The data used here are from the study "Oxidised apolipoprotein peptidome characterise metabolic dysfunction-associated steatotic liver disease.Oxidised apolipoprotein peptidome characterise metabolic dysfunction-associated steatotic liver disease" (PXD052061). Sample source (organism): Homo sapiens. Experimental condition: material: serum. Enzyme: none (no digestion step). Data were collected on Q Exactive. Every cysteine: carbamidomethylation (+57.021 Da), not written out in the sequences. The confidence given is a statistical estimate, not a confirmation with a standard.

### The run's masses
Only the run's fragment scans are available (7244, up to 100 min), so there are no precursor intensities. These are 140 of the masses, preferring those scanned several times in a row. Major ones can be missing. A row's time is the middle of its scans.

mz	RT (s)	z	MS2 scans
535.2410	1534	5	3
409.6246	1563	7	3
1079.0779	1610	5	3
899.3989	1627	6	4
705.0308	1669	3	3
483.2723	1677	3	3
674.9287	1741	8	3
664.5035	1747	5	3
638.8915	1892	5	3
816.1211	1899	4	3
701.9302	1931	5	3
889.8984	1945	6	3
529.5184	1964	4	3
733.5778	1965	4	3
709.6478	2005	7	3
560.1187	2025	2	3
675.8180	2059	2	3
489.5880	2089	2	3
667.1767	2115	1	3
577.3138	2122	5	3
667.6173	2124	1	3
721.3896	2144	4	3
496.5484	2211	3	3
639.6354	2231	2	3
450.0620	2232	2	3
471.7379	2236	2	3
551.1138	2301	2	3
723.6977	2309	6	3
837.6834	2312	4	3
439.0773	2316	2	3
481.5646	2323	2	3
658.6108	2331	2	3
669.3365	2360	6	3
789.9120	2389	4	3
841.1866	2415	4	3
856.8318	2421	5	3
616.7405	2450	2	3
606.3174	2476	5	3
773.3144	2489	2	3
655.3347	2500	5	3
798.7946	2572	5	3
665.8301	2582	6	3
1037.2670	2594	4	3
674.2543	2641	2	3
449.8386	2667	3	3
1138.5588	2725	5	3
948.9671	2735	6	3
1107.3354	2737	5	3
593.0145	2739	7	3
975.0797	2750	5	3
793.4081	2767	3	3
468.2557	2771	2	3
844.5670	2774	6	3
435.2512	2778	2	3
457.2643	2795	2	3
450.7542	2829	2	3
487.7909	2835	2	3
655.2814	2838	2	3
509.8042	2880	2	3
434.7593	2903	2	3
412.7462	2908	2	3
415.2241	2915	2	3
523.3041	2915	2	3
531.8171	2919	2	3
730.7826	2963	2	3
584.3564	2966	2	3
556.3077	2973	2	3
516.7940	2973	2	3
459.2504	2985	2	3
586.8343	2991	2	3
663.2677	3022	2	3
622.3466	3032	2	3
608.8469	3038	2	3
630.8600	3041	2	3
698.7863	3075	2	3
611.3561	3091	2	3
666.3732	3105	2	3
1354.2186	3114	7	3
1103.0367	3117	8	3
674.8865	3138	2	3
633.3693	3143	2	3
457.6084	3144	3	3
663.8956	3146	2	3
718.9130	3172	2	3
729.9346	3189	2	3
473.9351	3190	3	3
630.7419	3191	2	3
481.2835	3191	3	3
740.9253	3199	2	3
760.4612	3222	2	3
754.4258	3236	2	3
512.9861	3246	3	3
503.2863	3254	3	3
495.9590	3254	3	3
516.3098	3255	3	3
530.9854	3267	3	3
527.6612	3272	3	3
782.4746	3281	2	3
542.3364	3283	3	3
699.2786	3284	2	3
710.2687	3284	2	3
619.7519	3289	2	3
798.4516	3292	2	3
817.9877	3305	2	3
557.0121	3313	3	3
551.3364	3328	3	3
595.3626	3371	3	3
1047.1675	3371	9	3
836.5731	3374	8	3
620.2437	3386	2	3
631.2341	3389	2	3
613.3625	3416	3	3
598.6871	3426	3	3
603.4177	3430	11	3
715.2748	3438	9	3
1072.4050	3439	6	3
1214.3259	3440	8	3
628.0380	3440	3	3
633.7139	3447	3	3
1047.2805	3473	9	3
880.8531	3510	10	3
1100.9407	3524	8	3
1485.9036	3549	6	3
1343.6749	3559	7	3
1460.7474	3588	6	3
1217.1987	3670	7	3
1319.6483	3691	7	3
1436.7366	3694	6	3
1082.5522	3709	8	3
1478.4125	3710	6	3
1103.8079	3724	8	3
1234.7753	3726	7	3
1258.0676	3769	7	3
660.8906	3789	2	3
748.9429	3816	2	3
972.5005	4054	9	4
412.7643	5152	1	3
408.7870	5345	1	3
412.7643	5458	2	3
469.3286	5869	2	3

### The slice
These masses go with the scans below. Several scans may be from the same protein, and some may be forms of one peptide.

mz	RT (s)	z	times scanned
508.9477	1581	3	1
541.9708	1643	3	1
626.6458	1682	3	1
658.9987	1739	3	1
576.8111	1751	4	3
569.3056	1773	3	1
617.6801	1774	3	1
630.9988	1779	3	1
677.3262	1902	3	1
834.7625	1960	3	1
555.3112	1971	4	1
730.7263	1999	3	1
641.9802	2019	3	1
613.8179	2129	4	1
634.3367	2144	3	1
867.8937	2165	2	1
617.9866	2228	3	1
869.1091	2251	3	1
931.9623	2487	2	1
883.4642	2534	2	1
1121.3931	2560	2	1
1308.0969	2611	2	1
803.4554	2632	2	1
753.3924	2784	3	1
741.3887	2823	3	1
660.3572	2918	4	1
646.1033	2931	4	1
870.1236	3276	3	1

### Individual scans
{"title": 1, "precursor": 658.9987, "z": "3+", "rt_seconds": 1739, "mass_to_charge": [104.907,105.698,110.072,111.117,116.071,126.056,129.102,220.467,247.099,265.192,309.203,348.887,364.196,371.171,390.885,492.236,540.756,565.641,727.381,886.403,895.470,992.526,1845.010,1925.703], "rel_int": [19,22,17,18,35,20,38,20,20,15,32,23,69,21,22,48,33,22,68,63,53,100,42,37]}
Peak labels: 992.526 (y10); 364.196 (y7(2+)); 727.381 (y7); 886.403 (b8); 895.470 (y9); 492.236 (b9(2+)); 540.756 (b10(2+))
Proposed peptide: PFRPGDSEPPPAPGAQRAQ, 60% or none of these, 40%

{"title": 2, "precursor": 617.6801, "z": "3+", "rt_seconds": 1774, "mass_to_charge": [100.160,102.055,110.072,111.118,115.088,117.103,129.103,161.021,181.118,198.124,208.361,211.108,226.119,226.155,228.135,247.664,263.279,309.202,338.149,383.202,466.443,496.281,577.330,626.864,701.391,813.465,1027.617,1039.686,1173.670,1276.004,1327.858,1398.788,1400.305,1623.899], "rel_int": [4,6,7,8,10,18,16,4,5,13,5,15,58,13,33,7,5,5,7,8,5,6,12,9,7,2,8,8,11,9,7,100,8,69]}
Peak labels: 1398.788 (y12); 1623.899 (y14); 226.119 (QP internal); 228.135 (b2); 211.108 (b2-NH3); 198.124 (QP-CO internal); 226.155 (PK internal); 1173.670 (y10); 383.202 (y3); 110.072 (H immonium); 496.281 (y4)
Proposed peptide: VQPQPQPKPQVQLHVQ, 90%

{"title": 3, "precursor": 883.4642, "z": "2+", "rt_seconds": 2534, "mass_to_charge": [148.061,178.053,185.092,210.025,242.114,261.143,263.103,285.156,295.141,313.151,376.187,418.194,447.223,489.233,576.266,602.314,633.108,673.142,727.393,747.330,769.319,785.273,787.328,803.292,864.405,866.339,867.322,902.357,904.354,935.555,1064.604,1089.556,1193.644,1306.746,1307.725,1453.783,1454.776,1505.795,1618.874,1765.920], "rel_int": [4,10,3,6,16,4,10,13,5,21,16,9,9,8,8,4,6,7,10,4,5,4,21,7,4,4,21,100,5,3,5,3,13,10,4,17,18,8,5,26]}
Peak labels: 1765.920 (precursor); 313.151 (b4); 1454.776 (y13 isotope); 1453.783 (y13); 242.114 (b3); 285.156 (a4); 727.393 (y13(2+)); 1505.795 (b15); 295.141 (b4-H2O); 1618.874 (b16); 747.330 (y6); 148.061 (y1); 261.143 (y2); 1089.556 (y9); 185.092 (b2)
Proposed peptide: SPGAPGPLTLKEVEELE, 90%

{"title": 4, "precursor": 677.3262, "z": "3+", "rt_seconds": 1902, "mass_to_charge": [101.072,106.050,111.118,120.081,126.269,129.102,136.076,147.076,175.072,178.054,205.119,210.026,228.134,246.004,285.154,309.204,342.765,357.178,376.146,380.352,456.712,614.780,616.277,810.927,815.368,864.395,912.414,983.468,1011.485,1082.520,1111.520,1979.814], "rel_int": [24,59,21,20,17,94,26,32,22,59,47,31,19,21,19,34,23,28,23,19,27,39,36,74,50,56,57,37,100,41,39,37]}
Peak labels: 106.050 (y1); 912.414 (b10); 815.368 (b9); 205.119 (y2); 616.277 (b7); 357.178 (b4); 101.072 (a2); 228.134 (b3)
Proposed peptide: AGVEMAGQAPSQEDRAQVVS, 90%

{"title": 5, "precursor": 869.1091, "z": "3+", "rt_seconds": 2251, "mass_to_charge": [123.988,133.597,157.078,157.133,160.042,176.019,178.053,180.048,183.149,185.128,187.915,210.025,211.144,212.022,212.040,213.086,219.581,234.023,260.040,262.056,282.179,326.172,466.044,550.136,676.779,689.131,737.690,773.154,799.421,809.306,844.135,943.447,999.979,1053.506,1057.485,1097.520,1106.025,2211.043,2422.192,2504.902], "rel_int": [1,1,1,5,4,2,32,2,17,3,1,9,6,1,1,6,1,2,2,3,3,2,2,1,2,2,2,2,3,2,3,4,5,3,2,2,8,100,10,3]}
Peak labels: 2211.043 (y20); 183.149 (IP-CO internal); 1106.025 (y20(2+)); 211.144 (IP internal); 213.086 (PD internal); 157.133 (a2); 999.979 (y18(2+)); 943.447 (y17(2+)); 185.128 (b2); 282.179 (b3); 1097.520 (y20-NH3(2+)); 1057.485 (y19(2+)); 326.172 (IPD internal)
Proposed peptide: AIPIPDLSEGNSSDINYQTRKTVS, 90%

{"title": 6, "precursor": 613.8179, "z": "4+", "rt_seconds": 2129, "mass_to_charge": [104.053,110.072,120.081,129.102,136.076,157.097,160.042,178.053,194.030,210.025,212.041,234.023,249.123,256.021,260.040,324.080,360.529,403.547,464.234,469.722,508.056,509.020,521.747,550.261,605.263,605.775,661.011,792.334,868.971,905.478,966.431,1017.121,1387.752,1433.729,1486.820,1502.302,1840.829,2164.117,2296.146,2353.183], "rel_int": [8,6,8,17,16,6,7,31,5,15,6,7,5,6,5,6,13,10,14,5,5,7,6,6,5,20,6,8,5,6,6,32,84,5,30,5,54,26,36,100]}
Peak labels: 2353.183 (y22); 1387.752 (y13); 2296.146 (y21); 1486.820 (y14); 129.102 (a2); 136.076 (Y immonium); 104.053 (M immonium); 157.097 (b2); 966.431 (b9); 868.971 (y16(2+))
Proposed peptide: VGMGQKDSYVGDEAQSKRGILTL, 60% or none of these, 40%

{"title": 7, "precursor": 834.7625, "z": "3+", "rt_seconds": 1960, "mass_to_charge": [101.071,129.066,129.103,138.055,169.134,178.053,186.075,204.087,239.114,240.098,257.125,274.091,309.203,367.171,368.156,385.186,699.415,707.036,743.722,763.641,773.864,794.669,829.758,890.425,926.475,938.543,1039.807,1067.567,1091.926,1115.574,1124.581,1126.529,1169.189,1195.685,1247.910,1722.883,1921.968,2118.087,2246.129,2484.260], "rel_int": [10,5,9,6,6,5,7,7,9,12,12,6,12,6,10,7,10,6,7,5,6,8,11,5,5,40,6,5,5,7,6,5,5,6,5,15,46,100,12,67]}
Peak labels: 2118.087 (y20); 1921.968 (y18); 938.543 (y9); 1722.883 (y16); 257.125 (b2); 240.098 (b2-NH3); 2246.129 (y21); 101.071 (a1); 368.156 (b3-NH3); 699.415 (y6); 239.114 (b2-H2O); 385.186 (b3); 773.864 (b14-H2O(2+)); 367.171 (b3-H2O); 1195.685 (y11); 1067.567 (y10); 1126.529 (b11-H2O)
Proposed peptide: QQQPVAQSYGGYKEPAAPVSIQR, 90%

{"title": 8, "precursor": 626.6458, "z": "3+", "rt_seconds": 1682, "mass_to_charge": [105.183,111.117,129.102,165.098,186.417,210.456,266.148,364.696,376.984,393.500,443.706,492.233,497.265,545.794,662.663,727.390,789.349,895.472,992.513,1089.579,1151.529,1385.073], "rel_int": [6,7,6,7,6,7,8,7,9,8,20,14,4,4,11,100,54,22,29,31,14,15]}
Peak labels: 727.390 (y7); 789.349 (b7); 1089.579 (y11); 992.513 (y10); 895.472 (y9); 443.706 (b8(2+)); 1151.529 (b11); 492.233 (b9(2+)); 266.148 (PPA internal)
Proposed peptide: FRPGDSEPPPAPGAQRAQ, 60% or none of these, 40%

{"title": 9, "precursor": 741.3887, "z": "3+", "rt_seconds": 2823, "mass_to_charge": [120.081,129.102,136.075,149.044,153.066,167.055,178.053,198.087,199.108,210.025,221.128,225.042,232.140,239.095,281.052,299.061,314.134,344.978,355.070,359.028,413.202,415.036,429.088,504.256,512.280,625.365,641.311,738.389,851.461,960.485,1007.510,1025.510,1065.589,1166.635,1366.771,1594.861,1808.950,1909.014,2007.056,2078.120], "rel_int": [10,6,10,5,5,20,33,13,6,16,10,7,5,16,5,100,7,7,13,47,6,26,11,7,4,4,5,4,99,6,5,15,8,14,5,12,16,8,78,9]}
Peak labels: 851.461 (y7); 2007.056 (y18); 1808.950 (y16); 1166.635 (y10); 198.087 (b3-H2O); 1594.861 (y14); 1065.589 (y9); 314.134 (PTD internal); 413.202 (PTDV internal); 641.311 (PTDVLD internal); 625.365 (y5); 512.280 (y4)
Proposed peptide: GSAPTDVLDSLTTIPELKDHL, 99%

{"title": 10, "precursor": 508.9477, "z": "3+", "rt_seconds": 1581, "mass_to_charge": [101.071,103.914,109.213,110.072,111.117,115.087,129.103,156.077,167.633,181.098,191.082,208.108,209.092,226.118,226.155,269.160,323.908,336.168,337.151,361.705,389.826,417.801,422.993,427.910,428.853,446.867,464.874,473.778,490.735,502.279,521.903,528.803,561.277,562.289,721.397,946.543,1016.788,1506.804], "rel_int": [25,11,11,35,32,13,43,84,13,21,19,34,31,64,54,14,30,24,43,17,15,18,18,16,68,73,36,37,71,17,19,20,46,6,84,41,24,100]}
Peak labels: 156.077 (y1); 721.397 (y6); 226.118 (b2); 226.155 (PK internal); 561.277 (b5-H2O); 337.151 (b3-NH3); 946.543 (y8); 473.778 (y8(2+)); 110.072 (H immonium); 208.108 (b2-H2O); 209.092 (b2-NH3); 101.071 (a1); 336.168 (b3-H2O); 269.160 (y2)
Proposed peptide: QPQPQPKPQVQLH, 90%

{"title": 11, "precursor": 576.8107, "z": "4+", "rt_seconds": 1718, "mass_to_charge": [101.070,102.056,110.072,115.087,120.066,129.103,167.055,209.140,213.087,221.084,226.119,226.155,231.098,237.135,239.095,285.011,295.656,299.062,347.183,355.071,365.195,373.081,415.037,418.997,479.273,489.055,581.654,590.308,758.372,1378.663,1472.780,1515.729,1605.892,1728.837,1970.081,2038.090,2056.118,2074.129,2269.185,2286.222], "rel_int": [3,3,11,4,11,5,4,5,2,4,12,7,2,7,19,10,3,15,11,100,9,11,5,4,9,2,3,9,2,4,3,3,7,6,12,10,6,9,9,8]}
Peak labels: 1970.081 (b17); 110.072 (H immonium); 347.183 (b3-H2O); 120.066 (y1); 590.308 (b5); 365.195 (b3); 237.135 (b2); 1605.892 (b14); 209.140 (a2); 102.056 (y1-H2O); 1472.780 (y13-NH3); 295.656 (b5(2+)); 101.070 (Q immonium); 581.654 (b15(3+)); 231.098 (y2-NH3)
Proposed peptide: HVQPQPQPKPQVQLHVQSQT, 90%

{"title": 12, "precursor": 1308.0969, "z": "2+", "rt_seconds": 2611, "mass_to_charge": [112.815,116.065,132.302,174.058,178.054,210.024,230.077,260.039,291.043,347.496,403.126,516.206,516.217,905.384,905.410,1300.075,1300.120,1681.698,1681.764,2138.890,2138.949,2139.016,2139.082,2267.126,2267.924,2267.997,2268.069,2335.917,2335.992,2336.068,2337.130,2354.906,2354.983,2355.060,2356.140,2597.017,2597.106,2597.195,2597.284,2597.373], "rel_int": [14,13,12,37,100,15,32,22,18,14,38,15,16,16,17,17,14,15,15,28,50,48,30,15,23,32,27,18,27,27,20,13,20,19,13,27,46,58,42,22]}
Peak labels: 2138.949 (b18); 403.126 (b3); 174.058 (b1); 2267.997 (b19); 2355.060 (b20); 905.410 (b15(2+)); 516.217 (b4); 1681.764 (b14)
Proposed peptide: [Acetyl]-MDNLSSEEIQQRAHQITDESLE, 90%

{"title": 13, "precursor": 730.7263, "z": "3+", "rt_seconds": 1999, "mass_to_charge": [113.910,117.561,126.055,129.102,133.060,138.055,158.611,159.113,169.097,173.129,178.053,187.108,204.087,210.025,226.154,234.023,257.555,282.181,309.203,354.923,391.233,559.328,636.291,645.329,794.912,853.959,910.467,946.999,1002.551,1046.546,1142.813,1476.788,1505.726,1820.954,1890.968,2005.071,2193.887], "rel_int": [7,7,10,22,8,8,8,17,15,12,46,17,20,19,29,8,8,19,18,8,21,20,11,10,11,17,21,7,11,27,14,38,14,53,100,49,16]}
Peak labels: 1890.968 (y19); 1476.788 (y15); 391.233 (y3); 910.467 (y18(2+)); 559.328 (y5); 282.181 (b3-H2O); 187.108 (b2); 159.113 (a2); 169.097 (b2-H2O); 1002.551 (y20(2+))
Proposed peptide: VSLANTQPRGPPASSPAPAPKF, 90%

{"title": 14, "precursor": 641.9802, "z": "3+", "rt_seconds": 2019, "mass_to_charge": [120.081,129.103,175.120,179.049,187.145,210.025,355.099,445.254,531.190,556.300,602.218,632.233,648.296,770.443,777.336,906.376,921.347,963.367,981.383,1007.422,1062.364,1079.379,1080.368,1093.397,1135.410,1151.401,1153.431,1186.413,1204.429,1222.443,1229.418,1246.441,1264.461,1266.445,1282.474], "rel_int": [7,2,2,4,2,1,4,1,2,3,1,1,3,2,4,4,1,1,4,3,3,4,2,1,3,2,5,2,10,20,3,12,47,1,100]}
Peak labels: 120.081 (F immonium); 777.336 (y6); 179.049 (y1); 906.376 (y7); 1007.422 (y8); 648.296 (y5); 770.443 (b8); 187.145 (a2)
Proposed peptide: TIKALDGAFTEENRAQC, 90%

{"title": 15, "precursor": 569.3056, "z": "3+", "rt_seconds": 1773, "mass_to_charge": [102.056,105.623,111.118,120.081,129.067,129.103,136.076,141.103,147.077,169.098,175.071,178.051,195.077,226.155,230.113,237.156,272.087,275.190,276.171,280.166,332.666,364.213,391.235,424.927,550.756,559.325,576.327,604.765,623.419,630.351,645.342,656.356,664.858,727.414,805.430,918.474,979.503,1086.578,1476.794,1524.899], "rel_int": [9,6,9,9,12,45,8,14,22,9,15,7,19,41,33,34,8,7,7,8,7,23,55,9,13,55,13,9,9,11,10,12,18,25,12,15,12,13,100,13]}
Against scan 13, the neutral mass is about 484.26 Da lighter. The peaks in common include that scan's y3, y5 and y15.
Peak labels: 1476.794 (y15); 559.325 (y5); 391.235 (y3); 226.155 (PK internal); 230.113 (b2); 727.414 (y7); 364.213 (y7(2+)); 147.077 (SS-CO internal); 175.071 (SS internal); 141.103 (PA-CO internal); 576.327 (PRGPPA internal); 805.430 (b8); 979.503 (b10); 120.081 (F immonium); 169.098 (PA internal); 280.166 (y5(2+)); 276.171 (y2-H2O)
Proposed peptide: TQPRGPPASSPAPAPKF, 90%

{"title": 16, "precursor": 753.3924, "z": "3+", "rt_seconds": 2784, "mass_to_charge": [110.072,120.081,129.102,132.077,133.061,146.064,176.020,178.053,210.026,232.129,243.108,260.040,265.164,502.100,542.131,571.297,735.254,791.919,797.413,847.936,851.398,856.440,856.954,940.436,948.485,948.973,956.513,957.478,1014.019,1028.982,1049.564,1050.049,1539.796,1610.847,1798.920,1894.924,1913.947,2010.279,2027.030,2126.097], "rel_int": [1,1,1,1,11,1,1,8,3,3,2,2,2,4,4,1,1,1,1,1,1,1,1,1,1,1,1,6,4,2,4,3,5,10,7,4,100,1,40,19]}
Peak labels: 1913.947 (b18); 2027.030 (b19); 2126.097 (b20); 133.061 (y1); 1610.847 (b15); 1798.920 (b17); 957.478 (b18(2+)); 1539.796 (b14); 1014.019 (b19(2+)); 232.129 (y2); 940.436 (b9-H2O); 948.973 (b18-NH3(2+)); 856.440 (b16(2+)); 847.936 (b16-NH3(2+)); 797.413 (b15-NH3(2+))
Proposed peptide: DAGEMVRQARILAQATSDLVN, 90%

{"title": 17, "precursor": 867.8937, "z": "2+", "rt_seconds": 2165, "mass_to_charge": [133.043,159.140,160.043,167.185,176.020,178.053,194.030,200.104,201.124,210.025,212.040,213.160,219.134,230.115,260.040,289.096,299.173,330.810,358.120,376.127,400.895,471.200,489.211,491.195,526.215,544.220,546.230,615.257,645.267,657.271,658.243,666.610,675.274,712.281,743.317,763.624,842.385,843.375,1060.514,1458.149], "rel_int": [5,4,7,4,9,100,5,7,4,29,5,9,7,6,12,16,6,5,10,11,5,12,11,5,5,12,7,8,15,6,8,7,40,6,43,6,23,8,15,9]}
Peak labels: 675.274 (b6); 289.096 (b2); 1060.514 (y10); 544.220 (PGCTQ internal); 471.200 (b4-H2O); 489.211 (b4); 376.127 (b3); 358.120 (b3-H2O); 615.257 (PGCTQA internal); 658.243 (b6-NH3); 219.134 (y2); 546.230 (b5); 657.271 (b6-H2O); 133.043 (a1); 201.124 (y2-H2O)
Proposed peptide: CQSLGEPGCTQAQVLS, 90%

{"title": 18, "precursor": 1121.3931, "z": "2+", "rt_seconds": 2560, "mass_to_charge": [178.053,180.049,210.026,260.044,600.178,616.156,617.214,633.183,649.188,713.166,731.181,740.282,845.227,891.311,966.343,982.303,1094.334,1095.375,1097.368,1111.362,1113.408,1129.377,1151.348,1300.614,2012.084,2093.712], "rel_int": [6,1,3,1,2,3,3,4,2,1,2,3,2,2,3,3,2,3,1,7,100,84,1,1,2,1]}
Peak labels: 1113.408 (y10); 1129.377 (b10); 1111.362 (b10-H2O); 966.343 (y9)
Proposed peptide: SSTM[Oxidation]EDSEMDFDSGLEDDDT, 40% or SSTMEDSEM[Oxidation]DFDSGLEDDDT, 20% or none of these, 40%
Positional isomers that this scan does not fully resolve.

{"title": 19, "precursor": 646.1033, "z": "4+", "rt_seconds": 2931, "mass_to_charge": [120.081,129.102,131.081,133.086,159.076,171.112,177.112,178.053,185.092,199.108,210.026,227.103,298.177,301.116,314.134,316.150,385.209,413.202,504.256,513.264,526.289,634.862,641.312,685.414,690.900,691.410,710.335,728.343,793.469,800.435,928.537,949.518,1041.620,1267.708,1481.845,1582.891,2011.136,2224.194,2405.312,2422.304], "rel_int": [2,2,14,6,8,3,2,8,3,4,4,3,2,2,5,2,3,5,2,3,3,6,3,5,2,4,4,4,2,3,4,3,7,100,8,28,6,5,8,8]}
Peak labels: 1267.708 (y10); 1582.891 (y13); 131.081 (a2); 1481.845 (y12); 2405.312 (y21-H2O); 159.076 (b2); 1041.620 (y8); 2011.136 (y17); 314.134 (PTD internal); 685.414 (y5); 413.202 (PTDV internal); 928.537 (y7); 199.108 (PT internal); 641.312 (PTDVLD internal); 227.103 (PE internal); 949.518 (y16(2+)); 171.112 (PT-CO internal); 526.289 (PTDVL internal); 800.435 (y6); 316.150 (TDV internal); 120.081 (F immonium); 690.900 (y11(2+))
Proposed peptide: SAPTDVLDSLTTIPELKDHLRIF, 99%

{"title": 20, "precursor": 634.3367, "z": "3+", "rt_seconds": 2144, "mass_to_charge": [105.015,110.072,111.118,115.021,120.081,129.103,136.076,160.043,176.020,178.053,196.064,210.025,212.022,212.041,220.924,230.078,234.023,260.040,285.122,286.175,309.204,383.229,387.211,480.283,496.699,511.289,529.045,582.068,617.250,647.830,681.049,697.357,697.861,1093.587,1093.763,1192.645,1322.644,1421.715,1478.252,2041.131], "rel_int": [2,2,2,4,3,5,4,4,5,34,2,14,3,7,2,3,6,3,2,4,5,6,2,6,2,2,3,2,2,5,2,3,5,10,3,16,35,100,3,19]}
Peak labels: 1421.715 (b13); 1322.644 (b12); 480.283 (y5); 383.229 (y4); 136.076 (Y immonium); 286.175 (y3); 230.078 (b2); 120.081 (F immonium)
Proposed peptide: NDPFKARVSSGYVPPPVA, 90%

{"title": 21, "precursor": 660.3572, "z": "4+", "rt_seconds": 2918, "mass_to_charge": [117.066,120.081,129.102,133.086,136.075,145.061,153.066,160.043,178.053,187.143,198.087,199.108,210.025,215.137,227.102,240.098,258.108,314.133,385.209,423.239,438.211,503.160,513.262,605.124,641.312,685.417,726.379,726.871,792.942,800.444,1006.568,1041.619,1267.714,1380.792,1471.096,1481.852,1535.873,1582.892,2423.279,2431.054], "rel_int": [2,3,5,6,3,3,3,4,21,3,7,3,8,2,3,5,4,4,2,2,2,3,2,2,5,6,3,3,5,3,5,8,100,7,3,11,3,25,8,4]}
Relative to scan 19, the neutral mass is about 57.02 Da heavier. The peaks in common include that scan's y5, y6, y8, y10, y12 and y13.
Peak labels: 1267.714 (y10); 1582.892 (y13); 1481.852 (y12); 1041.619 (y8); 2423.279 (y21); 198.087 (b3-H2O); 1380.792 (y11); 685.417 (y5); 641.312 (PTDVLD internal); 314.133 (PTD internal); 120.081 (F immonium); 145.061 (b2); 199.108 (PT internal); 227.102 (PE internal); 800.444 (y6); 187.143 (LT-CO internal); 215.137 (LT internal); 423.239 (y10(3+)); 117.066 (a2)
Proposed peptide: GSAPTDVLDSLTTIPELKDHLRIF, 90%

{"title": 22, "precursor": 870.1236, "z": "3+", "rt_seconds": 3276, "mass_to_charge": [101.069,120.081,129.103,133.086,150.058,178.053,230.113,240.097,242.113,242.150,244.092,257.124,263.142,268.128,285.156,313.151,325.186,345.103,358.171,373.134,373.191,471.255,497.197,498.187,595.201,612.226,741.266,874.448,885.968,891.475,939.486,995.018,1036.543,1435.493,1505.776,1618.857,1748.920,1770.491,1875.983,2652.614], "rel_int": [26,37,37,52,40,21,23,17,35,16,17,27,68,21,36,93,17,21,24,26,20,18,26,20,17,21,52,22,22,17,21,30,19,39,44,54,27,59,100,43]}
Relative to scan 3, the neutral mass is about 842.44 Da heavier. Shared peaks include scan 3's b3, b4, b15 and b16.
Peak labels: 1875.983 (b18); 313.151 (b4); 263.142 (y2); 1618.857 (b16); 1505.776 (b15); 150.058 (y1); 285.156 (a4); 242.113 (b3); 995.018 (b19(2+)); 101.069 (Q immonium); 358.171 (TQQ internal); 874.448 (b17(2+)); 373.191 (y3-H2O); 1036.543 (b20-H2O(2+)); 471.255 (QLTQ internal)
Proposed peptide: SPGAPGPLTLKEVEELEQLTQQLM, 90%

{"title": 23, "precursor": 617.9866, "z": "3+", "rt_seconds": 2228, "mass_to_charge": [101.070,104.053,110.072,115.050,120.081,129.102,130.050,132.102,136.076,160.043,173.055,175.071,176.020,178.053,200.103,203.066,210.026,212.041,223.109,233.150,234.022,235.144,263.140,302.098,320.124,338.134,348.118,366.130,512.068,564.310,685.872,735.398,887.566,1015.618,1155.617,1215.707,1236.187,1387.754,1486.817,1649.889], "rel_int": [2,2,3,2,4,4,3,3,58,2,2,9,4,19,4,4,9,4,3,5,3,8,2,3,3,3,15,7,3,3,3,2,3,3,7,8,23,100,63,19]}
Peak labels: 1387.754 (y13); 1486.817 (y14); 136.076 (Y immonium); 1649.889 (y15); 348.118 (b3-H2O); 175.071 (a2); 235.144 (YV-CO internal); 1215.707 (y11); 366.130 (b3); 233.150 (y2); 203.066 (b2); 200.103 (AQ internal); 1015.618 (y9); 887.566 (y8); 132.102 (y1); 685.872 (y13-NH3(2+)); 338.134 (a3); 302.098 (GDE internal); 263.140 (YV internal); 173.055 (GD internal); 101.070 (Q immonium); 735.398 (y14-NH3(2+))
Proposed peptide: DSYVGDEAQSKRGILTL, 99%

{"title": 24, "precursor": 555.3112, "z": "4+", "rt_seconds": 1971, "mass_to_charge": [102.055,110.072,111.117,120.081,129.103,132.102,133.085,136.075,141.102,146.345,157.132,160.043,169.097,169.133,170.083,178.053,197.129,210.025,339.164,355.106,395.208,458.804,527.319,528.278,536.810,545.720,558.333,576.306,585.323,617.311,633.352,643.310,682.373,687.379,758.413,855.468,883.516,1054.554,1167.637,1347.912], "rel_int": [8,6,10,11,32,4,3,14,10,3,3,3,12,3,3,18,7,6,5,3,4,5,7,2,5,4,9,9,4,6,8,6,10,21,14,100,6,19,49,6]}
Peak labels: 855.468 (y8); 1167.637 (b12); 687.379 (y6); 1054.554 (b11); 758.413 (y7); 169.097 (PA internal); 682.373 (b14(2+)); 141.102 (PA-CO internal); 558.333 (y5); 102.055 (E immonium); 197.129 (PV internal); 132.102 (y1); 169.133 (PV-CO internal)
Proposed peptide: SAKPTKPAASDLPVPAEGVRNI, 90%

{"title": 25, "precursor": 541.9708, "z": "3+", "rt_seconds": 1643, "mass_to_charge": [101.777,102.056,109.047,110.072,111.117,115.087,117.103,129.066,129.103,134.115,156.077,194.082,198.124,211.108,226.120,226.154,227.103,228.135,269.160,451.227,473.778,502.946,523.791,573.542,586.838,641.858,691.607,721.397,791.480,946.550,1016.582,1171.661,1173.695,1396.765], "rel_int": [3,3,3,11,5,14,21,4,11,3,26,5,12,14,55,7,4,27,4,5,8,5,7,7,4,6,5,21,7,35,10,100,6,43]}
Relative to scan 10, this peptide measures about 99.07 Da heavier. The peaks in common include that scan's y1, y2, y6, y8 and y8(2+).
Peak labels: 1171.661 (y10); 226.120 (QP internal); 1396.765 (y12); 946.550 (y8); 228.135 (b2); 156.077 (y1); 721.397 (y6); 211.108 (b2-NH3); 198.124 (QP-CO internal); 110.072 (H immonium); 473.778 (y8(2+)); 226.154 (PK internal); 269.160 (y2)
Proposed peptide: VQPQPQPKPQVQLH, 90%

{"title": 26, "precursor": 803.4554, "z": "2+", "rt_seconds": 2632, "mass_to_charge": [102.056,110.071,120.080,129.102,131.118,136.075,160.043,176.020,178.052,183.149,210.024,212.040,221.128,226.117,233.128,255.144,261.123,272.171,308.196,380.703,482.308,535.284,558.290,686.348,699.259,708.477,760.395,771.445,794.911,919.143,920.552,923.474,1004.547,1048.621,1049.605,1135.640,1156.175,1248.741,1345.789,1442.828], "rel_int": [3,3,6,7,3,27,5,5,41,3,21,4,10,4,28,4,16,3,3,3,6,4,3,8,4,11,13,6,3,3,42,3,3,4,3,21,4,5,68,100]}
Peak labels: 1442.828 (y13); 1345.789 (y12); 920.552 (y8); 233.128 (a2); 136.075 (Y immonium); 1135.640 (y10); 261.123 (b2); 708.477 (y6); 686.348 (b6); 482.308 (y4); 1248.741 (y11); 1048.621 (y9); 255.144 (y2-NH3); 226.117 (QP internal); 558.290 (b5); 308.196 (PPL internal); 272.171 (y2)
Proposed peptide: YPPLSQPDLLPIPR, 99%

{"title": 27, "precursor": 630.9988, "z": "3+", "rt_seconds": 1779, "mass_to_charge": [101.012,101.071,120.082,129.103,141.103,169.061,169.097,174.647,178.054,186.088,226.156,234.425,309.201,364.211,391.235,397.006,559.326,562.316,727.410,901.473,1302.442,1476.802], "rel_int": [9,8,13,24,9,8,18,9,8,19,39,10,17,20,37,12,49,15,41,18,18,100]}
Compared with scan 15, the neutral mass is about 185.08 Da heavier. Shared peaks include scan 15's y3, y5, y7, y7(2+) and y15.
Peak labels: 1476.802 (y15); 559.326 (y5); 727.410 (y7); 226.156 (PK internal); 391.235 (y3); 364.211 (y7(2+)); 186.088 (b2); 169.097 (PA internal); 901.473 (y9); 120.082 (F immonium); 141.103 (PA-CO internal); 101.071 (Q immonium); 169.061 (b2-NH3)
Proposed peptide: ANTQPRGPPASSPAPAPKF, 90%

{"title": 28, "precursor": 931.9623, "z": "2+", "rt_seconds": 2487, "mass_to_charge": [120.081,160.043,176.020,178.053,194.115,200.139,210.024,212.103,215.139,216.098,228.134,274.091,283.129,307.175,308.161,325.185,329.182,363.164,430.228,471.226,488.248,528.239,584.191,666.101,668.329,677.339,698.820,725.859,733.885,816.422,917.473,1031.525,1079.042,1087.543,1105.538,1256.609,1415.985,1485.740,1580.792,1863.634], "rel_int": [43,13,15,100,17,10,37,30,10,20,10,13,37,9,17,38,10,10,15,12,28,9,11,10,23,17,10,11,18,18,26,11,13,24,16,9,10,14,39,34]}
Peak labels: 120.081 (F immonium); 1580.792 (b14); 325.185 (b3); 283.129 (y2); 212.103 (b2); 488.248 (b4); 917.473 (b8); 1087.543 (b10-H2O); 668.329 (b12-H2O(2+)); 216.098 (TN internal); 816.422 (b7); 677.339 (b12(2+)); 308.161 (b3-NH3); 1105.538 (b10); 430.228 (KEAT internal); 471.226 (b4-NH3); 215.139 (IT internal); 200.139 (NI-CO internal); 329.182 (KEA internal); 228.134 (NI internal); 363.164 (FTN internal); 307.175 (b3-H2O)
Proposed peptide: NPLYKEATSTFTNITY, 99%

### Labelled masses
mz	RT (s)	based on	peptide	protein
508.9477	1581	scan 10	QPQPQPKPQVQLH	ZYX
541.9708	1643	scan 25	VQPQPQPKPQVQLH	ZYX
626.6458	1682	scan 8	FRPGDSEPPPAPGAQRAQ (uncertain)	ZYX, if the peptide is right
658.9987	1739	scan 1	PFRPGDSEPPPAPGAQRAQ (uncertain)	ZYX, if the peptide is right
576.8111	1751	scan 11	HVQPQPQPKPQVQLHVQSQT	ZYX
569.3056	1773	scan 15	TQPRGPPASSPAPAPKF	ZYX
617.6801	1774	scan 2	VQPQPQPKPQVQLHVQ	ZYX
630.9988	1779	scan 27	ANTQPRGPPASSPAPAPKF	ZYX
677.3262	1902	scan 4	AGVEMAGQAPSQEDRAQVVS	TLN1
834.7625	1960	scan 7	QQQPVAQSYGGYKEPAAPVSIQR	LASP1
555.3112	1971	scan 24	SAKPTKPAASDLPVPAEGVRNI	CALD1
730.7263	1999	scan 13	VSLANTQPRGPPASSPAPAPKF	ZYX
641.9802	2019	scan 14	TIKALDGAFTEENRAQC	TLN1
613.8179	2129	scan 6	VGMGQKDSYVGDEAQSKRGILTL (uncertain)	ACTB (or a close relative), if the peptide is right
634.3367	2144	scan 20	NDPFKARVSSGYVPPPVA	ZYX
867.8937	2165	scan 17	CQSLGEPGCTQAQVLS	TLN1
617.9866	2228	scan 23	DSYVGDEAQSKRGILTL	ACTB (or a close relative)
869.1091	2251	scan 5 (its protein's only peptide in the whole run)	AIPIPDLSEGNSSDINYQTRKTVS	PTPN12 (rests on one peptide)
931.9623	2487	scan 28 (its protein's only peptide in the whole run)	NPLYKEATSTFTNITY	ITGB3 (rests on one peptide)
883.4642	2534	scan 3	SPGAPGPLTLKEVEELE	ZYX
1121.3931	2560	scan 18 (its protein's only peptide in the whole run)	SSTM[Oxidation]EDSEMDFDSGLEDDDT (only a guess)	NCOA6, if the peptide is right (rests on one peptide)
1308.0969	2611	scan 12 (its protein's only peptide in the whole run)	[Acetyl]-MDNLSSEEIQQRAHQITDESLE	SNAP23 (rests on one peptide)
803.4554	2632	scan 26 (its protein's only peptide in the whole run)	YPPLSQPDLLPIPR	LAT (rests on one peptide)
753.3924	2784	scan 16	DAGEMVRQARILAQATSDLVN	TLN1
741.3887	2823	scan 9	GSAPTDVLDSLTTIPELKDHL	FERMT3
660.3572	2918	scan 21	GSAPTDVLDSLTTIPELKDHLRIF	FERMT3
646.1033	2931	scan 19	SAPTDVLDSLTTIPELKDHLRIF	FERMT3
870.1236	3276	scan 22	SPGAPGPLTLKEVEELEQLTQQLM	ZYX

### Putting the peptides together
- Scans 2, 3, 10, 11, 13, 15, 20, 22, 25 and 27: 10 peptides of Zyxin (ZYX, Q15942). These scans cover residues 161-178, 223-242, 245-266 and 344-367 of its 572 residues. Scans 1 and 8 may belong here too.
- Scans 4, 14, 16 and 17: 4 peptides of Talin-1 (TLN1, Q9Y490). These scans cover residues 818-838, 1284-1303, 1478-1493 and 1542-1558 of its 2541 residues.
- Scans 9, 19 and 21: 3 peptides of Fermitin family homolog 3 (FERMT3, Q86UX7). These scans cover residues 336-359 of its 667 residues.